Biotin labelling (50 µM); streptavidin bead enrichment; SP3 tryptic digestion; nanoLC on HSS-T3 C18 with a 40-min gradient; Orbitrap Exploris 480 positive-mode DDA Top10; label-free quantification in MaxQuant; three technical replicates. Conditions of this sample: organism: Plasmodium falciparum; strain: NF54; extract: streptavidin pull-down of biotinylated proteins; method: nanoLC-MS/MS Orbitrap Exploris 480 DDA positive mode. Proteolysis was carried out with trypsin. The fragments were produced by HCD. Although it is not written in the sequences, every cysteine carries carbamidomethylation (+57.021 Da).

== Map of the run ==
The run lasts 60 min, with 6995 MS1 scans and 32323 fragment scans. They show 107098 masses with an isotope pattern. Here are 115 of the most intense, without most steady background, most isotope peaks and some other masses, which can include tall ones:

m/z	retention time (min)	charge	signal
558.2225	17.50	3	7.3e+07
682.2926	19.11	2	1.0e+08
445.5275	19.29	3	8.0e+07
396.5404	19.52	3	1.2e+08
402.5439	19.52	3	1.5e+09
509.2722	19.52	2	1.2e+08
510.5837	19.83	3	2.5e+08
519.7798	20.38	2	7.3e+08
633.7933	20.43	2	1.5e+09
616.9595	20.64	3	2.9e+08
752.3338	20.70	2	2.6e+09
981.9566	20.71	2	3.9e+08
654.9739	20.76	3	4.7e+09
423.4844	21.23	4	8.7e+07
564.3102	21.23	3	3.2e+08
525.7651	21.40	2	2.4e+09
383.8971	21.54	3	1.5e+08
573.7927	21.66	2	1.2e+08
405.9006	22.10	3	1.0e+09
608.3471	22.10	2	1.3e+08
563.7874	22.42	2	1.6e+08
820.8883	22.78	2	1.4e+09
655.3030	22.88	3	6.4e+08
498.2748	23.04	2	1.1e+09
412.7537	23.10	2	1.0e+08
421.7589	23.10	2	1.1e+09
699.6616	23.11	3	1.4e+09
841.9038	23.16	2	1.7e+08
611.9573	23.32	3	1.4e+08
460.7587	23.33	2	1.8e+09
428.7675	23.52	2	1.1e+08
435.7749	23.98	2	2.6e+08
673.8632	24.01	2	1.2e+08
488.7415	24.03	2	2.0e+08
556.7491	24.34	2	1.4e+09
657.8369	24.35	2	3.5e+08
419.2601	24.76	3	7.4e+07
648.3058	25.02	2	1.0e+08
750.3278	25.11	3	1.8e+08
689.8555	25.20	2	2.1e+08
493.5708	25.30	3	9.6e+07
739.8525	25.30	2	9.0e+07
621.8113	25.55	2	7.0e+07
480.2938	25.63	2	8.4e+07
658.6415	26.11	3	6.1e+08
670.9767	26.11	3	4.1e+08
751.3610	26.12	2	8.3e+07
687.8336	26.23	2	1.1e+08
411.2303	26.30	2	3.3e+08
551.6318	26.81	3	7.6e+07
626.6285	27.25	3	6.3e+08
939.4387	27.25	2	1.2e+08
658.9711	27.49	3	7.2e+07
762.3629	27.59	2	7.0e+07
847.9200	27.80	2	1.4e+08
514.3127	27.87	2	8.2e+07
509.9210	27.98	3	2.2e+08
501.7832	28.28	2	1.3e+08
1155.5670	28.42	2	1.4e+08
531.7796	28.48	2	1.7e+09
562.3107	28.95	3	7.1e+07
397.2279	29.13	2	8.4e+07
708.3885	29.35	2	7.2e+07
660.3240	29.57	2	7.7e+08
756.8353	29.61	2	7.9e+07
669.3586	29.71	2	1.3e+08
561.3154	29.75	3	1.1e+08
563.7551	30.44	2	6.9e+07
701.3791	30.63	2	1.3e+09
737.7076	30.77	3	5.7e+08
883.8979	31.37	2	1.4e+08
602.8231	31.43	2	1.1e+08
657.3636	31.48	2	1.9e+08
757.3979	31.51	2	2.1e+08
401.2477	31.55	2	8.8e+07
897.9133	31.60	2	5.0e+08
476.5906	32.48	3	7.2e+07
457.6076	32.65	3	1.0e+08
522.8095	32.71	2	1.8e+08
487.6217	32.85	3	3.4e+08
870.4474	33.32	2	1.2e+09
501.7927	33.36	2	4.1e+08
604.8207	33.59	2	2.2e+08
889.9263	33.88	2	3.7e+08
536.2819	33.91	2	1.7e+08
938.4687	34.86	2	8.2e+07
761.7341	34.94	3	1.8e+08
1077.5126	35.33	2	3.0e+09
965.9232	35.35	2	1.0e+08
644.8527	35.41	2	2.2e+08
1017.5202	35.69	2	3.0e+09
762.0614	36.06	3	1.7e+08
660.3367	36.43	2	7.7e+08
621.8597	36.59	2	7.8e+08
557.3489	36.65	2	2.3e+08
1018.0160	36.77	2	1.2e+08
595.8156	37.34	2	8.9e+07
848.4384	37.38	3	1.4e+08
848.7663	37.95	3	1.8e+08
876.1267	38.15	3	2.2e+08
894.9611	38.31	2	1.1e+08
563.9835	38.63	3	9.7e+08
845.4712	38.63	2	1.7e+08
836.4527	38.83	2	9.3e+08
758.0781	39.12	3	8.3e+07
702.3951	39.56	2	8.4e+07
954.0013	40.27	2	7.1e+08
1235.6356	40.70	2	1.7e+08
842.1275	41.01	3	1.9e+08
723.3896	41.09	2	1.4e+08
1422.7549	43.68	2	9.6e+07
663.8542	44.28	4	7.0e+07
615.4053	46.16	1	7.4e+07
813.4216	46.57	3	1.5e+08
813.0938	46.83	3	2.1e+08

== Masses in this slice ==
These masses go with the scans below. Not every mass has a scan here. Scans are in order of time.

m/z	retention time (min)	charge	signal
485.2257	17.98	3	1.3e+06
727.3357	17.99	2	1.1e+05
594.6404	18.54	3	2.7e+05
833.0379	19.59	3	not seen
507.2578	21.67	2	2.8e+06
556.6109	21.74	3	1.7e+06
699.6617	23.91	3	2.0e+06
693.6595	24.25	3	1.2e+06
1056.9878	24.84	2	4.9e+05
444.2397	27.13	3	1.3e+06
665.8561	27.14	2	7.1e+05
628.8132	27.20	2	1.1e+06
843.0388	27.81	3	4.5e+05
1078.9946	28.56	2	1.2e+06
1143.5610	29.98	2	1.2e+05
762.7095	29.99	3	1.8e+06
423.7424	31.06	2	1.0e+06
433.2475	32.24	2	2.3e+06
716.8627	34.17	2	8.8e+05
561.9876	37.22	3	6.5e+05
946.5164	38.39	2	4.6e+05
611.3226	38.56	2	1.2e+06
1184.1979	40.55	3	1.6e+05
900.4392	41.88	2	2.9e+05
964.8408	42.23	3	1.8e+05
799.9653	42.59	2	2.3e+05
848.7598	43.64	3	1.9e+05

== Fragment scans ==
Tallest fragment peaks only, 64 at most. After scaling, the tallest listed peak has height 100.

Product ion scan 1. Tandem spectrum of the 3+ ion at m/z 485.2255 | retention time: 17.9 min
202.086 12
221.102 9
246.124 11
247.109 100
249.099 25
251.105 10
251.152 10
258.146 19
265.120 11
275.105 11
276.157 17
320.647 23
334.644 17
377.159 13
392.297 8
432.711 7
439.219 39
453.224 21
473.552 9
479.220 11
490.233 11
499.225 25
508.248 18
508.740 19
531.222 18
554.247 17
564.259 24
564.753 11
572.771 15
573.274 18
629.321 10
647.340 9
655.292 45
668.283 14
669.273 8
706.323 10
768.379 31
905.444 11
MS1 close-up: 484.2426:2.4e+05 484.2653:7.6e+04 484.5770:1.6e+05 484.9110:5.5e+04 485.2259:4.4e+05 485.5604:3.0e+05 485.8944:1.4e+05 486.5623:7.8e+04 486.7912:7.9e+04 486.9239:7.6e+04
Call: QYEQHLTDYEK - 99%
Fragment annotation:
| m/z | ion |
|---|---|
| 251.152 | HL internal |
| 258.146 | y_2-H2O |
| 275.105 | b_2-NH3 |
| 276.157 | y_2 |
| 334.644 | b_5-H2O²⁺ |
| 439.219 | y_3 |
| 453.224 | y_7²⁺ |
| 479.220 | prec-H2O³⁺ |
| 499.225 | b_8-H2O²⁺ |
| 508.248 | y_8-H2O²⁺ |
| 508.740 | y_8-NH3²⁺ |
| 531.222 | b_4-H2O |
| 554.247 | y_4 |
| 572.771 | y_9-H2O²⁺ |
| 573.274 | y_9-H2O²⁺ 13C |
| 655.292 | y_5 |
| 668.283 | b_5-H2O |
| 669.273 | b_5-NH3 |
| 768.379 | y_6 |
| 905.444 | y_7 |

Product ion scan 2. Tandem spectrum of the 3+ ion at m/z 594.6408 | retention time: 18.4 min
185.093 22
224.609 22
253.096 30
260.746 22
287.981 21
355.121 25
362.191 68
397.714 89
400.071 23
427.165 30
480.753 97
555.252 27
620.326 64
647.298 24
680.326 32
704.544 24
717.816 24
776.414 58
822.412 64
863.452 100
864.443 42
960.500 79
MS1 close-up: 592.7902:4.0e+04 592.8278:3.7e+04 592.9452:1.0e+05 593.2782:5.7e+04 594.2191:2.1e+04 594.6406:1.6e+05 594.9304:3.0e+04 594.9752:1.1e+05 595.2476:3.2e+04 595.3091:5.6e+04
Call: SSHDKPVAPSGVSSLGEK - 90%
Fragment annotation:
| m/z | ion |
|---|---|
| 185.093 | PS internal |
| 253.096 | HD internal |
| 480.753 | y_10²⁺ |
| 555.252 | b_5 |
| 620.326 | y_6 |
| 776.414 | y_8 |
| 822.412 | b_8 |
| 863.452 | y_9 |
| 960.500 | y_10 |

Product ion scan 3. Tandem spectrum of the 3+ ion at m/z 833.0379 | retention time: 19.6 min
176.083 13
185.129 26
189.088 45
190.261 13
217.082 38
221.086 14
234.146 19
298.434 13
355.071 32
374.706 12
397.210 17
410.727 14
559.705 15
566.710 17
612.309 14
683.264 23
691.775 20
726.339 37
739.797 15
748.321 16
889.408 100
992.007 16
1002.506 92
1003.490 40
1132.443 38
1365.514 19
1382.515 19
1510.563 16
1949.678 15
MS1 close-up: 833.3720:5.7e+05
Call: SEQNTNNHNDNNIIYNNTYSK - 90%
Fragment annotation:
| m/z | ion |
|---|---|
| 189.088 | a_2 |
| 217.082 | b_2 |
| 234.146 | y_2 |
| 397.210 | y_3 |
| 612.309 | y_5 |
| 683.264 | b_12-NH3²⁺ |
| 691.775 | b_12²⁺ |
| 726.339 | y_6 |
| 739.797 | b_13-NH3²⁺ |
| 748.321 | b_13²⁺ |
| 889.408 | y_7 |
| 1002.506 | y_8 |
| 1365.514 | b_12-NH3 |
| 1382.515 | b_12 |

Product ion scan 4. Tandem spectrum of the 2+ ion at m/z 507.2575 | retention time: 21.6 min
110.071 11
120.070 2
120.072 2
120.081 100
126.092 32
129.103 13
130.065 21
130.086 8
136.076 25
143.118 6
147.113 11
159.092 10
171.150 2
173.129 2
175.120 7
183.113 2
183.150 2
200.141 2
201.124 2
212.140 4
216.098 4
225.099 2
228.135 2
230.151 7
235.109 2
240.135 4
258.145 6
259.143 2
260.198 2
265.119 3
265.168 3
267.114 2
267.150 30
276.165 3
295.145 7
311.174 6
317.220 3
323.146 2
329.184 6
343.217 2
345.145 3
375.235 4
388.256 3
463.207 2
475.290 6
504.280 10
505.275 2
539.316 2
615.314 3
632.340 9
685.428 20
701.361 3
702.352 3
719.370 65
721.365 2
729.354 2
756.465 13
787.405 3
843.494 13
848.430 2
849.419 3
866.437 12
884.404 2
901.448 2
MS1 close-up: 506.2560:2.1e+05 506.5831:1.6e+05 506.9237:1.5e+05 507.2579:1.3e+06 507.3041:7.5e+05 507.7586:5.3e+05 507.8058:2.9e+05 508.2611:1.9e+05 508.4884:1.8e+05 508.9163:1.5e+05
Call: FFSQEVTR - 99%
Fragment annotation:
| m/z | ion |
|---|---|
| 120.081 | imm. F |
| 173.129 | VT-CO internal |
| 175.120 | y_1 |
| 183.113 | VT-H2O internal |
| 201.124 | VT internal |
| 216.098 | SQ internal |
| 235.109 | FS internal |
| 259.143 | y_2-NH3 |
| 267.150 | a_2 |
| 276.165 | y_2 |
| 295.145 | b_2 |
| 345.145 | SQE internal |
| 375.235 | y_3 |
| 504.280 | y_4 |
| 615.314 | y_5-NH3 |
| 632.340 | y_5 |
| 701.361 | y_6-H2O |
| 702.352 | y_6-NH3 |
| 719.370 | y_6 |
| 848.430 | y_7-H2O |
| 849.419 | y_7-NH3 |
| 866.437 | y_7 |

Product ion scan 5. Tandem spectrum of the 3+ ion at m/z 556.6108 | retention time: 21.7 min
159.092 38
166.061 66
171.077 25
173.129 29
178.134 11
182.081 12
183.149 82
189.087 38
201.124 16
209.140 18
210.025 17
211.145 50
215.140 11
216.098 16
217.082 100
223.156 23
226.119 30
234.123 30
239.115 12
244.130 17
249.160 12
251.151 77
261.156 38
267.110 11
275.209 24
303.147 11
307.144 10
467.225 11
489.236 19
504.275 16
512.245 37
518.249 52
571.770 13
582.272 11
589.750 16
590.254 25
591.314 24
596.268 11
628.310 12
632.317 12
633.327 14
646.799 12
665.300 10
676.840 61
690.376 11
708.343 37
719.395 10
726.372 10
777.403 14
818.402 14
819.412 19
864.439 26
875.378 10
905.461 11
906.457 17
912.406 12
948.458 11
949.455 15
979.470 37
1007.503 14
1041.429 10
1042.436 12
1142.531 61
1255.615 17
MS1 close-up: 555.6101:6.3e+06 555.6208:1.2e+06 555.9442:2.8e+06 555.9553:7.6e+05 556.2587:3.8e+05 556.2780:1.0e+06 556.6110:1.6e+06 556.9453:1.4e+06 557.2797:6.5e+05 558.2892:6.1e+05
Call: TDVPLYDSSVSNDKK - 99%
Fragment annotation:
| m/z | ion |
|---|---|
| 189.087 | a_2 |
| 217.082 | b_2 |
| 244.130 | y_4-NH3²⁺ |
| 275.209 | y_2 |
| 489.236 | PLYD internal |
| 504.275 | y_4 |
| 571.770 | y_10²⁺ |
| 591.314 | y_5 |
| 628.310 | y_11²⁺ |
| 676.840 | y_12²⁺ |
| 690.376 | y_6 |
| 726.372 | y_13²⁺ |
| 777.403 | y_7 |
| 864.439 | y_8 |
| 979.470 | y_9 |
| 1142.531 | y_10 |
| 1255.615 | y_11 |

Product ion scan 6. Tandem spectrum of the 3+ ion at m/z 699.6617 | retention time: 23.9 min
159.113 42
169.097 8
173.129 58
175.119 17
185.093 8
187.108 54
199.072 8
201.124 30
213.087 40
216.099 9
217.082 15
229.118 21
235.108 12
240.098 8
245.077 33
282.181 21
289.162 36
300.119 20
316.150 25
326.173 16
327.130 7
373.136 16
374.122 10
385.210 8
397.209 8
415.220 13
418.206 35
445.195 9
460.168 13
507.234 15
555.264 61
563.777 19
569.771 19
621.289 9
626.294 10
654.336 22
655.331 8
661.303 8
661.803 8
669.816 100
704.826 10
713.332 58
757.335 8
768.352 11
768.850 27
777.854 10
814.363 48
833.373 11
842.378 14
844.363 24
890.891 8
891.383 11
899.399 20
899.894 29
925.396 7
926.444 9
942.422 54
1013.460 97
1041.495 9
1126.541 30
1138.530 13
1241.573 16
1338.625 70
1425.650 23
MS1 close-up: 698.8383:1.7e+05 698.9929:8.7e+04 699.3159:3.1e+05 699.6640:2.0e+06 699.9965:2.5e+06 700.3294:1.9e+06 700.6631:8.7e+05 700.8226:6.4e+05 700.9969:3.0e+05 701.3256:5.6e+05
Call: VSIDEQSPDIAQCVHENR - 99%
Fragment annotation:
| m/z | ion |
|---|---|
| 159.113 | a_2 |
| 169.097 | b_2-H2O |
| 173.129 | SI-CO internal |
| 175.119 | y_1 |
| 185.093 | SP internal |
| 187.108 | b_2 |
| 201.124 | SI internal |
| 213.087 | PD internal |
| 216.099 | QS internal |
| 217.082 | DE-CO internal |
| 229.118 | ID internal |
| 245.077 | DE internal |
| 282.181 | b_3-H2O |
| 289.162 | y_2 |
| 300.119 | SPD internal |
| 316.150 | SID internal |
| 326.173 | PDI internal |
| 373.136 | DEQ internal |
| 397.209 | b_4-H2O |
| 415.220 | b_4 |
| 418.206 | y_3 |
| 445.195 | SIDE internal |
| 460.168 | DEQS internal |
| 507.234 | y_8²⁺ |
| 555.264 | y_4 |
| 563.777 | y_9²⁺ |
| 621.289 | y_10²⁺ |
| 654.336 | y_5 |
| 661.303 | y_11-NH3²⁺ |
| 661.803 | y_11-NH3²⁺ 13C |
| 669.816 | y_11²⁺ |
| 713.332 | y_12²⁺ |
| 768.352 | y_13-H2O²⁺ |
| 768.850 | y_13-NH3²⁺ |
| 814.363 | y_6 |
| 833.373 | y_14-NH3²⁺ |
| 890.891 | y_15-NH3²⁺ |
| 899.399 | y_15²⁺ |
| 899.894 | y_15²⁺ 13C |
| 925.396 | y_7-NH3 |
| 942.422 | y_7 |
| 1013.460 | y_8 |
| 1126.541 | y_9 |
| 1138.530 | b_11-NH3 |
| 1241.573 | y_10 |
| 1338.625 | y_11 |
| 1425.650 | y_12 |

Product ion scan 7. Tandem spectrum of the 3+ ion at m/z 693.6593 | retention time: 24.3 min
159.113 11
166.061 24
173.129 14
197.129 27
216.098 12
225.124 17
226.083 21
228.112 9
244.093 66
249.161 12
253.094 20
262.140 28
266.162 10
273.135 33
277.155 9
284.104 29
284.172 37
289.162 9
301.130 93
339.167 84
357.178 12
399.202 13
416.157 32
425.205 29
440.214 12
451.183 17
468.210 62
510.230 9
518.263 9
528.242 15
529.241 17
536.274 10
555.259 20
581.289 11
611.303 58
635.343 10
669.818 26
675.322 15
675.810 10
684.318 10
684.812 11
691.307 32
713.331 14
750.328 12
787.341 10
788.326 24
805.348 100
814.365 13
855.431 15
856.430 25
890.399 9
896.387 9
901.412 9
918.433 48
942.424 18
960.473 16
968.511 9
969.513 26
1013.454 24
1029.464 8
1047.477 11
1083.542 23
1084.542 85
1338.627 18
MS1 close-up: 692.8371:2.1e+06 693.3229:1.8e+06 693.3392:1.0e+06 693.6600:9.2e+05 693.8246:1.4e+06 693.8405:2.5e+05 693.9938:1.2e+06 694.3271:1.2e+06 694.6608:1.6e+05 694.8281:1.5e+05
Call: VSID(-18.01)EQSPDIAQCVHENR - 25% or VSIDE(-18.01)QSPDIAQCVHENR - 10%
The site of the modification is ambiguous.
Fragment annotation, taking the likeliest candidate:
| m/z | ion |
|---|---|
| 159.113 | a_2 |
| 289.162 | y_2 |
| 555.259 | y_4 |
| 669.818 | y_11²⁺ |
| 713.331 | y_12²⁺ |
| 814.365 | y_6 |
| 890.399 | y_15²⁺ |
| 942.424 | y_7 |
| 1013.454 | y_8 |
| 1338.627 | y_11 |

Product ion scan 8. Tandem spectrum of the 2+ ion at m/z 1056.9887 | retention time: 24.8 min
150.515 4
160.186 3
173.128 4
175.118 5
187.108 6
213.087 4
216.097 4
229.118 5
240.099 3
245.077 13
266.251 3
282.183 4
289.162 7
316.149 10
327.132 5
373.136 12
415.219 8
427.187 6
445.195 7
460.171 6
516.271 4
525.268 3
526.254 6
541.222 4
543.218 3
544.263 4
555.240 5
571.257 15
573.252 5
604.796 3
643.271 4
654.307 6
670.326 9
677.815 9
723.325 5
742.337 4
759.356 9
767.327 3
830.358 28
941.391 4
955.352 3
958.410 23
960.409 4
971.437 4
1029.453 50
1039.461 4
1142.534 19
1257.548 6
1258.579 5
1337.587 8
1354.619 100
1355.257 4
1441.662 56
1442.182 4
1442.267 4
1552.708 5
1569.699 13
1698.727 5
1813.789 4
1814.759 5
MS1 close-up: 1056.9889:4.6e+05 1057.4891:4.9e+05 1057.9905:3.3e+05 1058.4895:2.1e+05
Compared with scan 6, the neutral mass is about 16.00 Da heavier. Shared peaks include scan 6's b_2, b_4, y_1 and y_2. Shifted by that mass: that scan's y_4 to 571.257, y_5 to 670.326, y_6 to 830.358, y_7 to 958.410, y_8 to 1029.453.
Call: VSIDEQSPDIAQCVH(+15.99)ENR - 75%
Fragment annotation:
| m/z | ion |
|---|---|
| 175.118 | y_1 |
| 187.108 | b_2 |
| 213.087 | PD internal |
| 216.097 | QS internal |
| 229.118 | ID internal |
| 245.077 | DE internal |
| 282.183 | b_3-H2O |
| 289.162 | y_2 |
| 316.149 | SID internal |
| 373.136 | DEQ internal |
| 415.219 | b_4 |
| 445.195 | SIDE internal |
| 460.171 | DEQS internal |
| 525.268 | PDIAQ internal |
| 526.254 | b_5-H2O |
| 541.222 | QCVH(+15.99) internal |
| 544.263 | b_5 |
| 571.257 | y_4 |
| 654.307 | b_6-H2O |
| 670.326 | y_5 |
| 677.815 | y_11²⁺ |
| 742.337 | b_7-NH3 |
| 759.356 | b_7 |
| 830.358 | y_6 |
| 941.391 | y_7-NH3 |
| 958.410 | y_7 |
| 971.437 | b_9 |
| 1029.453 | y_8 |
| 1142.534 | y_9 |
| 1257.548 | y_10 |
| 1337.587 | y_11-NH3 |
| 1354.619 | y_11 |
| 1441.662 | y_12 |
| 1552.708 | y_13-NH3 |
| 1569.699 | y_13 |
| 1698.727 | y_14 |
| 1813.789 | y_15 |

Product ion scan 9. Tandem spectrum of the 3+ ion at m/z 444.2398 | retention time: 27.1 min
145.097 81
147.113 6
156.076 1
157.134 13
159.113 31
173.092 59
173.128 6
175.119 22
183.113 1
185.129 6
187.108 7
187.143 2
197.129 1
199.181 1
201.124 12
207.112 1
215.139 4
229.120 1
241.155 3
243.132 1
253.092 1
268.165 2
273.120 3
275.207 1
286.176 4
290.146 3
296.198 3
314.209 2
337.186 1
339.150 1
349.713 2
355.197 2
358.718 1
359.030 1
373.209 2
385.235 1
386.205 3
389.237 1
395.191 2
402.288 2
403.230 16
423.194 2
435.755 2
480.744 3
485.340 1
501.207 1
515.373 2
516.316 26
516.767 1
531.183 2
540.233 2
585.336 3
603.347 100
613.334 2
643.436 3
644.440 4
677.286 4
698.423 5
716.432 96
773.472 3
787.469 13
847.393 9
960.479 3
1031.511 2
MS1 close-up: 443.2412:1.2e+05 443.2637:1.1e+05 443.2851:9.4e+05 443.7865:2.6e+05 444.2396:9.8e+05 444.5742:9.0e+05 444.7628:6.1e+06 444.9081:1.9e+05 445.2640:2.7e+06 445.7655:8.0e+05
Call: SVLAIGIHDYDK - 90%
Fragment annotation:
| m/z | ion |
|---|---|
| 147.113 | y_1 |
| 159.113 | a_2 |
| 187.108 | b_2 |
| 339.150 | y_5²⁺ |
| 480.744 | y_8²⁺ |
| 540.233 | y_4 |
| 613.334 | y_11-H2O²⁺ |
| 677.286 | y_5 |
| 773.472 | b_8-H2O |
| 847.393 | y_7 |
| 960.479 | y_8 |
| 1031.511 | y_9 |

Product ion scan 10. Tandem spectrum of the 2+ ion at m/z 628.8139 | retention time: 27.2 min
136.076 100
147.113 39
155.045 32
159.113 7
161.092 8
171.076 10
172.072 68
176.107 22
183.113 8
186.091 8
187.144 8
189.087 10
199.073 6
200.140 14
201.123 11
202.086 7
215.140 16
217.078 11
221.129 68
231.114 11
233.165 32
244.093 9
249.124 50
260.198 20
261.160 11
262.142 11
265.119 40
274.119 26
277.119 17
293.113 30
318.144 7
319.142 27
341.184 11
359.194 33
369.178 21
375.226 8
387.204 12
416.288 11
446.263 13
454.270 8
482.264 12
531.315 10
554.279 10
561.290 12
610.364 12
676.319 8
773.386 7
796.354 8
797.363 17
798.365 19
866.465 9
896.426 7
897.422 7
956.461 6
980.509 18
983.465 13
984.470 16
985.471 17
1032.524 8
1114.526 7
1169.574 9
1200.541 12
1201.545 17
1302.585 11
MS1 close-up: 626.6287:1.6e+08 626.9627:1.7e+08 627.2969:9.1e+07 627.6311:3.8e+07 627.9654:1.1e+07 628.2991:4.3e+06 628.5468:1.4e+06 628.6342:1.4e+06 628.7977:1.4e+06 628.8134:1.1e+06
Call: FENYNTLLDK - 99%
Fragment annotation:
| m/z | ion |
|---|---|
| 136.076 | imm. Y |
| 147.113 | y_1 |
| 249.124 | a_2 |
| 262.142 | y_2 |
| 277.119 | b_2 |
| 375.226 | y_3 |
| 866.465 | y_7 |
| 980.509 | y_8 |
Looks chimeric with: YELTFNEDSEIHEVKDDGEIK (4+, m/z 628.30): y_2 260.198, b_2 293.113, y_4 446.263, y_5 561.290, y_6 676.319, y_9 1032.524

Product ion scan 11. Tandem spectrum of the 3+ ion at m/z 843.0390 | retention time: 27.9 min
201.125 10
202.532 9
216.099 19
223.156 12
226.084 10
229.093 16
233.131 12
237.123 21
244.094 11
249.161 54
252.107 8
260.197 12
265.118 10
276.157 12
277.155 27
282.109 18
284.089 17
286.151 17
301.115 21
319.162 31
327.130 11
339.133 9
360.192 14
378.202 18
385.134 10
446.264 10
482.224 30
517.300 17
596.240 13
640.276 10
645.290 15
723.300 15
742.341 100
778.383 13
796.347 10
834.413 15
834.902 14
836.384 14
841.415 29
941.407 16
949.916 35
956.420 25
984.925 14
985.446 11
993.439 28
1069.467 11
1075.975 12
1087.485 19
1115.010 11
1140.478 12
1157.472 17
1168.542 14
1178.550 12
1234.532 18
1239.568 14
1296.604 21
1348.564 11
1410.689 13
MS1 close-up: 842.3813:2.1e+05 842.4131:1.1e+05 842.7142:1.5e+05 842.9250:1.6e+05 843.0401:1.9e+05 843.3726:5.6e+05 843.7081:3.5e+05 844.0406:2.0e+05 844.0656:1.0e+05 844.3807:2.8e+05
Call: GNETNINQGNHNFMDVPYYGDK - 99%
Fragment annotation:
| m/z | ion |
|---|---|
| 284.089 | b_3-NH3 |
| 301.115 | b_3 |
| 319.162 | y_3 |
| 360.192 | VPY internal |
| 385.134 | b_4-NH3 |
| 482.224 | y_4 |
| 596.240 | PYYGD internal |
| 645.290 | y_5 |
| 742.341 | y_6 |
| 841.415 | y_7 |
| 941.407 | y_16-NH3²⁺ |
| 949.916 | y_16²⁺ |
| 956.420 | y_8 |
| 1069.467 | y_9-H2O |
| 1087.485 | y_9 |
| 1234.532 | y_10 |
| 1348.564 | y_11 |

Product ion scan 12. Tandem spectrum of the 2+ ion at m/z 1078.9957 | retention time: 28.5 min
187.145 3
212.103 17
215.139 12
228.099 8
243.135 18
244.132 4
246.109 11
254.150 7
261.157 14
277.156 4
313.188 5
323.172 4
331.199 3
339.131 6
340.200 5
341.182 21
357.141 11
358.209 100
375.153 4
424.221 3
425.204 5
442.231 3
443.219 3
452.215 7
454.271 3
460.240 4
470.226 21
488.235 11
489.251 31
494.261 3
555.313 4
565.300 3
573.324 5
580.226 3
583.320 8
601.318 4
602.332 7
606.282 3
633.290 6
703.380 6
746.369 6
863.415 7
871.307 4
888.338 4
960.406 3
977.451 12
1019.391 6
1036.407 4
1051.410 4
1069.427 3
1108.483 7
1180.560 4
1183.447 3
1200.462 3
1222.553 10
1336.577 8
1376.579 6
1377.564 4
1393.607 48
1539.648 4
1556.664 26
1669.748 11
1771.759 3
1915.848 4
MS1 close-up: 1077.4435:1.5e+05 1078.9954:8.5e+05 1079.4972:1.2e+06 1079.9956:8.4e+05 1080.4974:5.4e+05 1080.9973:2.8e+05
Call: IESGTLYGNNMNCTLMPNK - 99%
Fragment annotation:
| m/z | ion |
|---|---|
| 212.103 | PN internal |
| 215.139 | a_2 |
| 228.099 | SGT-H2O internal |
| 243.135 | b_2 |
| 244.132 | y_2-NH3 |
| 246.109 | SGT internal |
| 261.157 | y_2 |
| 277.156 | LY internal |
| 340.200 | y_3-H2O |
| 341.182 | y_3-NH3 |
| 358.209 | y_3 |
| 375.153 | ESGT internal |
| 460.240 | a_5 |
| 470.226 | b_5-H2O |
| 488.235 | b_5 |
| 489.251 | y_4 |
| 573.324 | a_6 |
| 583.320 | b_6-H2O |
| 601.318 | b_6 |
| 602.332 | y_5 |
| 703.380 | y_6 |
| 746.369 | b_7-H2O |
| 863.415 | y_7 |
| 977.451 | y_8 |
| 1108.483 | y_9 |
| 1222.553 | y_10 |
| 1336.577 | y_11 |
| 1376.579 | y_12-NH3 |
| 1393.607 | y_12 |
| 1539.648 | y_13-NH3 |
| 1556.664 | y_13 |
| 1669.748 | y_14 |

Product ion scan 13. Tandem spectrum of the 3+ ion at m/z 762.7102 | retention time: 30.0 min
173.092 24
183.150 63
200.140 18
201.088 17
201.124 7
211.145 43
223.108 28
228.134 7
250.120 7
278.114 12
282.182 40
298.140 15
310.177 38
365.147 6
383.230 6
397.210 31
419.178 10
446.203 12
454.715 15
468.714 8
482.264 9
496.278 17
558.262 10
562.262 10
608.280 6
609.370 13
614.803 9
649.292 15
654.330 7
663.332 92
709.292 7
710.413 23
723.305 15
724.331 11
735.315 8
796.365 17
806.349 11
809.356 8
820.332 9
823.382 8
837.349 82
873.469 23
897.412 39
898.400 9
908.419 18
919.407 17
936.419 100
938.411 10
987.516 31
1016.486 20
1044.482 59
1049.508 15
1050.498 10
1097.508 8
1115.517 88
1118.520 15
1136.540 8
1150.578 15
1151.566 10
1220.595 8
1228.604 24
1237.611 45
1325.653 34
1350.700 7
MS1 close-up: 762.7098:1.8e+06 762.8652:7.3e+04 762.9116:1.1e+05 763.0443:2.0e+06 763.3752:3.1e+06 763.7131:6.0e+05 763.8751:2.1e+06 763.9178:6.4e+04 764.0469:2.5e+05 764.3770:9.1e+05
Call: NINHEDNVISYNYTLVSYK - 99%
Fragment annotation:
| m/z | ion |
|---|---|
| 200.140 | a_2 |
| 228.134 | b_2 |
| 310.177 | y_2 |
| 365.147 | SYN internal |
| 397.210 | y_3 |
| 419.178 | b_7²⁺ |
| 468.714 | b_8²⁺ |
| 496.278 | y_4 |
| 608.280 | b_5 |
| 609.370 | y_5 |
| 710.413 | y_6 |
| 723.305 | b_6 |
| 809.356 | a_7 |
| 820.332 | b_7-NH3 |
| 837.349 | b_7 |
| 873.469 | y_7 |
| 908.419 | a_8 |
| 936.419 | b_8 |
| 987.516 | y_8 |
| 1049.508 | b_9 |
| 1118.520 | b_10-H2O |
| 1136.540 | b_10 |
| 1150.578 | y_9 |
| 1220.595 | y_10-NH3 |
| 1237.611 | y_10 |
| 1350.700 | y_11 |
Looks chimeric with: AEPLAFTFSHDYK (2+, m/z 763.37): b_2 201.088, b_3 298.140, b_5 482.264, y_4 562.262, y_5 649.292, y_6 796.365, y_7 897.412, y_8 1044.482, y_9 1115.517, y_10 1228.604, y_11 1325.653

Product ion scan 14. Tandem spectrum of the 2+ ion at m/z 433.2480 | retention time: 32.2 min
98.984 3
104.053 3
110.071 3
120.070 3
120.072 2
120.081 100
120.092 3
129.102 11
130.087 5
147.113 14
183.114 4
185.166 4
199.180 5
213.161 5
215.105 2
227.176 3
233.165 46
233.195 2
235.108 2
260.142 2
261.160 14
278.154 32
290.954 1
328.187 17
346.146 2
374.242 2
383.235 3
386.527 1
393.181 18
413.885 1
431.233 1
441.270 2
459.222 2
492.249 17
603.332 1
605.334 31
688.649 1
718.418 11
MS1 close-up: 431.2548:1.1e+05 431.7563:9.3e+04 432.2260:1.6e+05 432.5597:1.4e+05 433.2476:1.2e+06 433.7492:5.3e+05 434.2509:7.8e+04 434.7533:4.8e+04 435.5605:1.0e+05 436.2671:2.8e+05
Call: FLIVDMK - 99%
Fragment annotation:
| m/z | ion |
|---|---|
| 104.053 | imm. M |
| 120.081 | imm. F |
| 129.102 | y_1-H2O |
| 130.087 | y_1-NH3 |
| 147.113 | y_1 |
| 185.166 | IV-CO internal |
| 199.180 | LI-CO internal |
| 213.161 | IV internal |
| 215.105 | VD internal |
| 227.176 | LI internal |
| 233.165 | a_2 |
| 260.142 | y_2-H2O |
| 261.160 | b_2 |
| 278.154 | y_2 |
| 328.187 | IVD internal |
| 346.146 | VDM internal |
| 374.242 | b_3 |
| 393.181 | y_3 |
| 441.270 | LIVD internal |
| 492.249 | y_4 |
| 605.334 | y_5 |
| 718.418 | y_6 |

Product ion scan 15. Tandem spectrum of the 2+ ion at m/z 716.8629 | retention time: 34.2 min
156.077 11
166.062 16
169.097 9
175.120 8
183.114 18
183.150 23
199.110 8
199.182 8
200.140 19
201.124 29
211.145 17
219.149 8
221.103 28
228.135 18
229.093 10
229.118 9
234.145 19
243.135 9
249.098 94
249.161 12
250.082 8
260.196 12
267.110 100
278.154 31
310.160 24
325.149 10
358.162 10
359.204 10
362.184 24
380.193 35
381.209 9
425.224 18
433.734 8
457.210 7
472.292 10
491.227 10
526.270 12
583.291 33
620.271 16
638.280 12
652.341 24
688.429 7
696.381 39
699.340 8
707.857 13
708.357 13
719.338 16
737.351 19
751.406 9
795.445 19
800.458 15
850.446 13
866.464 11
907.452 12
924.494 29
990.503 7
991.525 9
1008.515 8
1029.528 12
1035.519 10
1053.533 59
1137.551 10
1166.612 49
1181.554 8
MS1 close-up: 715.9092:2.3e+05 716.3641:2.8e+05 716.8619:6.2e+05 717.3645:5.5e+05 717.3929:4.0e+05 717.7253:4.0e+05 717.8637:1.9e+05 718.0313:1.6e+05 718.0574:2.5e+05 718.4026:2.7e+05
Call: EHLEEVLGTFMK - 99%
Fragment annotation:
| m/z | ion |
|---|---|
| 201.124 | EV-CO internal |
| 229.118 | EV internal |
| 243.135 | LE internal |
| 249.098 | b_2-H2O |
| 267.110 | b_2 |
| 278.154 | y_2 |
| 358.162 | EEV internal |
| 362.184 | b_3-H2O |
| 380.193 | b_3 |
| 425.224 | y_3 |
| 491.227 | b_4-H2O |
| 526.270 | y_4 |
| 583.291 | y_5 |
| 620.271 | b_5-H2O |
| 638.280 | b_5 |
| 652.341 | y_11²⁺ |
| 696.381 | y_6 |
| 707.857 | prec-H2O²⁺ |
| 708.357 | prec-NH3²⁺ |
| 719.338 | b_6-H2O |
| 737.351 | b_6 |
| 795.445 | y_7 |
| 850.446 | b_7 |
| 907.452 | b_8 |
| 924.494 | y_8 |
| 990.503 | b_9-H2O |
| 1008.515 | b_9 |
| 1035.519 | y_9-H2O |
| 1053.533 | y_9 |
| 1137.551 | b_10-H2O |
| 1166.612 | y_10 |

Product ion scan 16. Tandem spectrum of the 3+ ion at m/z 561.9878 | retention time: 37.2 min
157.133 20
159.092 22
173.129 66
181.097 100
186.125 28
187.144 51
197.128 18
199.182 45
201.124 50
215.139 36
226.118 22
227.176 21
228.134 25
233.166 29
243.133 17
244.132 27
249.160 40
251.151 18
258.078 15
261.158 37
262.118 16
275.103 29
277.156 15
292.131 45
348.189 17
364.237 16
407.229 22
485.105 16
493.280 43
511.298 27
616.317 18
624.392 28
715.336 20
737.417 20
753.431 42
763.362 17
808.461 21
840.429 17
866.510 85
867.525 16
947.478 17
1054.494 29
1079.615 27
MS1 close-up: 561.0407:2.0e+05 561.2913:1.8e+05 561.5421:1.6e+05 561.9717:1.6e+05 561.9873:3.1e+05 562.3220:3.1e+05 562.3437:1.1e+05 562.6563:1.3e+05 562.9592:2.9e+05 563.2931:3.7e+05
Call: YQSLINVIEIHINK - 99%
Fragment annotation:
| m/z | ion |
|---|---|
| 244.132 | y_2-NH3 |
| 261.158 | y_2 |
| 275.103 | b_2-NH3 |
| 292.131 | b_2 |
| 364.237 | IHI internal |
| 493.280 | IEIH internal |
| 511.298 | y_4 |
| 624.392 | y_5 |
| 753.431 | y_6 |
| 866.510 | y_7 |
| 1079.615 | y_9 |

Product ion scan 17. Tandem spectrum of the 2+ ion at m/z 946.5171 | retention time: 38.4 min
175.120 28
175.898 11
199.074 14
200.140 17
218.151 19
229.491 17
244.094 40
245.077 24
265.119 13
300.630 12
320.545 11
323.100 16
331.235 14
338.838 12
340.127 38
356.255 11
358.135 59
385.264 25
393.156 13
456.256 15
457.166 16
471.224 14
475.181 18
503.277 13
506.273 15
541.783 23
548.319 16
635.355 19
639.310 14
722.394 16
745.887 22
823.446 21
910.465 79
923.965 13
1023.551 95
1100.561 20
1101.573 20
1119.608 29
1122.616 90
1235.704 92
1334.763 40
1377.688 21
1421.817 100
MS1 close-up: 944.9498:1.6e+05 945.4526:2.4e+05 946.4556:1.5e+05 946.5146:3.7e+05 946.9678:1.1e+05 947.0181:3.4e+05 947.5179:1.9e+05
Call: ENNISVLVLSTSSYPLR - 99%
Fragment annotation:
| m/z | ion |
|---|---|
| 175.120 | y_1 |
| 244.094 | b_2 |
| 340.127 | b_3-H2O |
| 358.135 | b_3 |
| 471.224 | b_4 |
| 503.277 | y_9-H2O²⁺ |
| 548.319 | y_4 |
| 635.355 | y_5 |
| 639.310 | b_6-H2O |
| 722.394 | y_6 |
| 823.446 | y_7 |
| 910.465 | y_8 |
| 1023.551 | y_9 |
| 1122.616 | y_10 |
| 1235.704 | y_11 |
| 1334.763 | y_12 |
| 1421.817 | y_13 |

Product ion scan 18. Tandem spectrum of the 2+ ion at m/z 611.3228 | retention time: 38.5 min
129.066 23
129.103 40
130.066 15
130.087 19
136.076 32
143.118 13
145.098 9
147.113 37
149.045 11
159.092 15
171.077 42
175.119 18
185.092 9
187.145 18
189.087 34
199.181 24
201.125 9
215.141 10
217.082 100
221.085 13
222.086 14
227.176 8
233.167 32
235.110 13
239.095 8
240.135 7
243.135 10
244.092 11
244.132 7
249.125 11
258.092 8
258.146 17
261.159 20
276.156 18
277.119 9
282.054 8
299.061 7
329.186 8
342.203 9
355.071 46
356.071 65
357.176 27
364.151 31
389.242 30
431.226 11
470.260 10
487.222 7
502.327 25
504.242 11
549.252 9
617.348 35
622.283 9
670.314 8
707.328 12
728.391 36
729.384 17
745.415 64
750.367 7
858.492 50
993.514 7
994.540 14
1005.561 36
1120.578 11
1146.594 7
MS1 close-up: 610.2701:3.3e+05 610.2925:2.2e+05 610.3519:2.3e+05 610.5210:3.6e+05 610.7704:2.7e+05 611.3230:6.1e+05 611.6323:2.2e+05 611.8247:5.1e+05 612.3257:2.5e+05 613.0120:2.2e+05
Call: TDFLQDILEK - 99%
Fragment annotation:
| m/z | ion |
|---|---|
| 129.103 | y_1-H2O |
| 130.087 | y_1-NH3 |
| 147.113 | y_1 |
| 189.087 | a_2 |
| 199.181 | IL-CO internal |
| 215.141 | LE-CO internal |
| 217.082 | b_2 |
| 227.176 | IL internal |
| 233.167 | FL-CO internal |
| 243.135 | LE internal |
| 244.092 | QD internal |
| 258.146 | y_2-H2O |
| 261.159 | FL internal |
| 276.156 | y_2 |
| 342.203 | DIL internal |
| 357.176 | LQD internal |
| 364.151 | b_3 |
| 389.242 | y_3 |
| 470.260 | LQDI internal |
| 502.327 | y_4 |
| 504.242 | DFLQ internal |
| 617.348 | y_5 |
| 728.391 | y_6-NH3 |
| 745.415 | y_6 |
| 858.492 | y_7 |
| 1005.561 | y_8 |
| 1120.578 | y_9 |

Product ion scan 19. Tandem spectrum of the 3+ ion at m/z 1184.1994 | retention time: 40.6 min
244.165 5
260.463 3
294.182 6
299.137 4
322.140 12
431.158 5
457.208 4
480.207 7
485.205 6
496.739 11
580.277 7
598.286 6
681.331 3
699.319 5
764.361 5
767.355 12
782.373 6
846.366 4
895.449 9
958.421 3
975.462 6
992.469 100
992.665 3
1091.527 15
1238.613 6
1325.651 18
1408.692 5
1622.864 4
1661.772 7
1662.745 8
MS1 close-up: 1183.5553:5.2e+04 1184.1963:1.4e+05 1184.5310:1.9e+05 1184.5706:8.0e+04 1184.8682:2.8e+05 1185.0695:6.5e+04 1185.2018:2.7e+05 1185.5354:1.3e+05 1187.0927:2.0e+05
Call: SAYYLTTICDMSFENNSDISFVPQSQEEFK - 90%
Fragment annotation:
| m/z | ion |
|---|---|
| 294.182 | y_2 |
| 322.140 | b_3 |
| 457.208 | a_4 |
| 485.205 | b_4 |
| 496.739 | y_8²⁺ |
| 580.277 | b_5-H2O |
| 598.286 | b_5 |
| 681.331 | b_6-H2O |
| 767.355 | y_6 |
| 782.373 | b_7-H2O |
| 895.449 | b_8-H2O |
| 992.469 | y_8 |
| 1091.527 | y_9 |
| 1238.613 | y_10 |
| 1325.651 | y_11 |

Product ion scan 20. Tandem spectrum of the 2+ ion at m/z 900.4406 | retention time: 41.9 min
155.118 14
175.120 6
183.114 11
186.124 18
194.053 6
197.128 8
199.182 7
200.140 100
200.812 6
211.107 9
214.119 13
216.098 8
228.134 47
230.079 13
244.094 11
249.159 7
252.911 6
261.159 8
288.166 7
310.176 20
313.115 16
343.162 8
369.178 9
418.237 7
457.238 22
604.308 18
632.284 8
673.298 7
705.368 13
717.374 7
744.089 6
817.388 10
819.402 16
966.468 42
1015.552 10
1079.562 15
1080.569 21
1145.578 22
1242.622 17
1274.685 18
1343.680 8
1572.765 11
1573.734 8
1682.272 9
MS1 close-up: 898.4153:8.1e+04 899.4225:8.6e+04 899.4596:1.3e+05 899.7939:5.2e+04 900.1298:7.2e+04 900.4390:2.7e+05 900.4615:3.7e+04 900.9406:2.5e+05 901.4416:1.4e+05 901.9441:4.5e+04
Call: NLNDTYIFNTFFYK - 99%
Fragment annotation:
| m/z | ion |
|---|---|
| 200.140 | a_2 |
| 211.107 | b_2-NH3 |
| 216.098 | NT internal |
| 228.134 | b_2 |
| 230.079 | ND internal |
| 261.159 | IF internal |
| 310.176 | y_2 |
| 343.162 | LND internal |
| 457.238 | y_3 |
| 604.308 | y_4 |
| 705.368 | y_5 |
| 817.388 | b_7-NH3 |
| 819.402 | y_6 |
| 966.468 | y_7 |
| 1079.562 | y_8 |
| 1242.622 | y_9 |
| 1343.680 | y_10 |
| 1572.765 | y_12 |

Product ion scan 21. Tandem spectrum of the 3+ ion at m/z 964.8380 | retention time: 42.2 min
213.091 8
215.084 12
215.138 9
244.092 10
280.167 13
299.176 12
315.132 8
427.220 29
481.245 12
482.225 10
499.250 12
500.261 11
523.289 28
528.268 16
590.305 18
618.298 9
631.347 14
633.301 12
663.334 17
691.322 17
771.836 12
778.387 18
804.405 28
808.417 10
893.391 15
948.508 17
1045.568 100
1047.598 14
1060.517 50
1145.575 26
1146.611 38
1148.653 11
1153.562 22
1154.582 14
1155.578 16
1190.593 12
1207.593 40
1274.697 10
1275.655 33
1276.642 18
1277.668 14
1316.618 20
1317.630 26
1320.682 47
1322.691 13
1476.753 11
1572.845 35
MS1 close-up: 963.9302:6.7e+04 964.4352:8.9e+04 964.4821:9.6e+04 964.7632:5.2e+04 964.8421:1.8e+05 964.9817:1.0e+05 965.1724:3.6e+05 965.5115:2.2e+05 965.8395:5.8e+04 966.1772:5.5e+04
Call: YYNIHIANAFLPSIETPGFIQENLK - 90%
Fragment annotation:
| m/z | ion |
|---|---|
| 244.092 | EN internal |
| 427.220 | PSIE internal |
| 523.289 | y_9²⁺ |
| 528.268 | PSIET internal |
| 631.347 | y_5 |
| 691.322 | b_5 |
| 804.405 | b_6 |
| 948.508 | y_8 |
| 1045.568 | y_9 |
| 1060.517 | b_9 |
| 1146.611 | y_10 |
| 1207.593 | b_10 |
| 1274.697 | y_23-H2O²⁺ |
| 1275.655 | y_11 |
| 1320.682 | b_11 |
| 1572.845 | y_14 |

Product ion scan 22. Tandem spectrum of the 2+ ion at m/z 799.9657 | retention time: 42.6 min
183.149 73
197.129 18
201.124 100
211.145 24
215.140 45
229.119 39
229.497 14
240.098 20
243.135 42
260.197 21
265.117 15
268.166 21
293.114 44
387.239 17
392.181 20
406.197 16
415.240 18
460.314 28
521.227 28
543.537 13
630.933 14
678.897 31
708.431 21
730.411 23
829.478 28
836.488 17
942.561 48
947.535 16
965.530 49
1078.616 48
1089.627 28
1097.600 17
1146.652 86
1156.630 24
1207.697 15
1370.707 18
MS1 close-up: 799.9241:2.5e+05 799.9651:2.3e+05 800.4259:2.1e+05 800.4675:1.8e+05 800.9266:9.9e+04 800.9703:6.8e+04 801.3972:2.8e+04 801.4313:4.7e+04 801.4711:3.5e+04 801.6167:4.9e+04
Call: LEPLGFIVNNELIK - 99%
Fragment annotation:
| m/z | ion |
|---|---|
| 215.140 | a_2 |
| 243.135 | b_2 |
| 260.197 | y_2 |
| 268.166 | PLG internal |
| 415.240 | y_7²⁺ |
| 678.897 | y_12²⁺ |
| 730.411 | y_6 |
| 829.478 | y_7 |
| 942.561 | y_8 |
| 1089.627 | y_9 |
| 1097.600 | b_10 |
| 1146.652 | y_10 |
Looks chimeric with: DIYELEQFTSIIK (2+, m/z 799.92): b_2 229.119, b_3 392.181, y_4 460.314, b_4 521.227, y_6 708.431, y_7 836.488, y_8 965.530, y_9 1078.616

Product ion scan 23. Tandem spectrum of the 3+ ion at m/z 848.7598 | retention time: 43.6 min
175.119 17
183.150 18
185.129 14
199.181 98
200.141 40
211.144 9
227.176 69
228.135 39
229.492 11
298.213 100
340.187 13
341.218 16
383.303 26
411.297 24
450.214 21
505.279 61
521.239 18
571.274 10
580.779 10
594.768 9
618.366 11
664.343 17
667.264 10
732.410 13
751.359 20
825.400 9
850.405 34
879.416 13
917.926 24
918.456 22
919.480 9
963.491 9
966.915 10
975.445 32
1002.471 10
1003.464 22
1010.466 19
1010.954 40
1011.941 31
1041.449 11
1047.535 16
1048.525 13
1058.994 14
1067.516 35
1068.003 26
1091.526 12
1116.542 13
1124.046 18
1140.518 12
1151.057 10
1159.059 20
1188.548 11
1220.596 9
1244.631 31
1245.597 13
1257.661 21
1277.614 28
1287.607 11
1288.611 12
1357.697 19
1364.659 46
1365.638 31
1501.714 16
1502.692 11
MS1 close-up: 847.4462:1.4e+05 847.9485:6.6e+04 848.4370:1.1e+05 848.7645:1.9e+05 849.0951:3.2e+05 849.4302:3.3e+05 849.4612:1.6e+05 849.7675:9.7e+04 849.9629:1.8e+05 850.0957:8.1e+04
Call: VPSSEEHIFNFPIEWNIPNFK - 90%
Fragment annotation:
| m/z | ion |
|---|---|
| 505.279 | y_4 |
| 618.366 | y_5 |
| 732.410 | y_6 |
| 879.416 | b_8 |
| 1047.535 | y_8 |
| 1140.518 | b_10 |
| 1257.661 | y_10 |
| 1287.607 | b_11 |
| 1288.611 | b_11 13C |

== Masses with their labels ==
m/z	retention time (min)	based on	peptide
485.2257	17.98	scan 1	QYEQHLTDYEK
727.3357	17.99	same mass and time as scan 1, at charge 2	QYEQHLTDYEK
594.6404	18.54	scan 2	SSHDKPVAPSGVSSLGEK
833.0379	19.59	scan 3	SEQNTNNHNDNNIIYNNTYSK
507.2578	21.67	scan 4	FFSQEVTR
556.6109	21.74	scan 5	TDVPLYDSSVSNDKK
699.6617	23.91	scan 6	VSIDEQSPDIAQCVHENR
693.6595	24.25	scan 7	VSID(-18.01)EQSPDIAQCVHENR (only a guess)
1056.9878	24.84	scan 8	VSIDEQSPDIAQCVH(+15.99)ENR (uncertain)
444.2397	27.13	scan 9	SVLAIGIHDYDK
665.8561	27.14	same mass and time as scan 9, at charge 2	SVLAIGIHDYDK
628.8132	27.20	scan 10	FENYNTLLDK
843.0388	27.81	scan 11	GNETNINQGNHNFMDVPYYGDK
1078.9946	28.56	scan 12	IESGTLYGNNMNCTLMPNK
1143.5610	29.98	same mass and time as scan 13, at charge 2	NINHEDNVISYNYTLVSYK
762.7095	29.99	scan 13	NINHEDNVISYNYTLVSYK
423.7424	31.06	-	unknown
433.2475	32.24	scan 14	FLIVDMK
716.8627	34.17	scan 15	EHLEEVLGTFMK
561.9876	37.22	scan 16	YQSLINVIEIHINK
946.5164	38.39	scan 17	ENNISVLVLSTSSYPLR
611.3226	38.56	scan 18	TDFLQDILEK
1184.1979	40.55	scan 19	SAYYLTTICDMSFENNSDISFVPQSQEEFK
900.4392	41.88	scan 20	NLNDTYIFNTFFYK
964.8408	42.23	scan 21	YYNIHIANAFLPSIETPGFIQENLK
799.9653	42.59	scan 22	LEPLGFIVNNELIK
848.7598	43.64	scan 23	VPSSEEHIFNFPIEWNIPNFK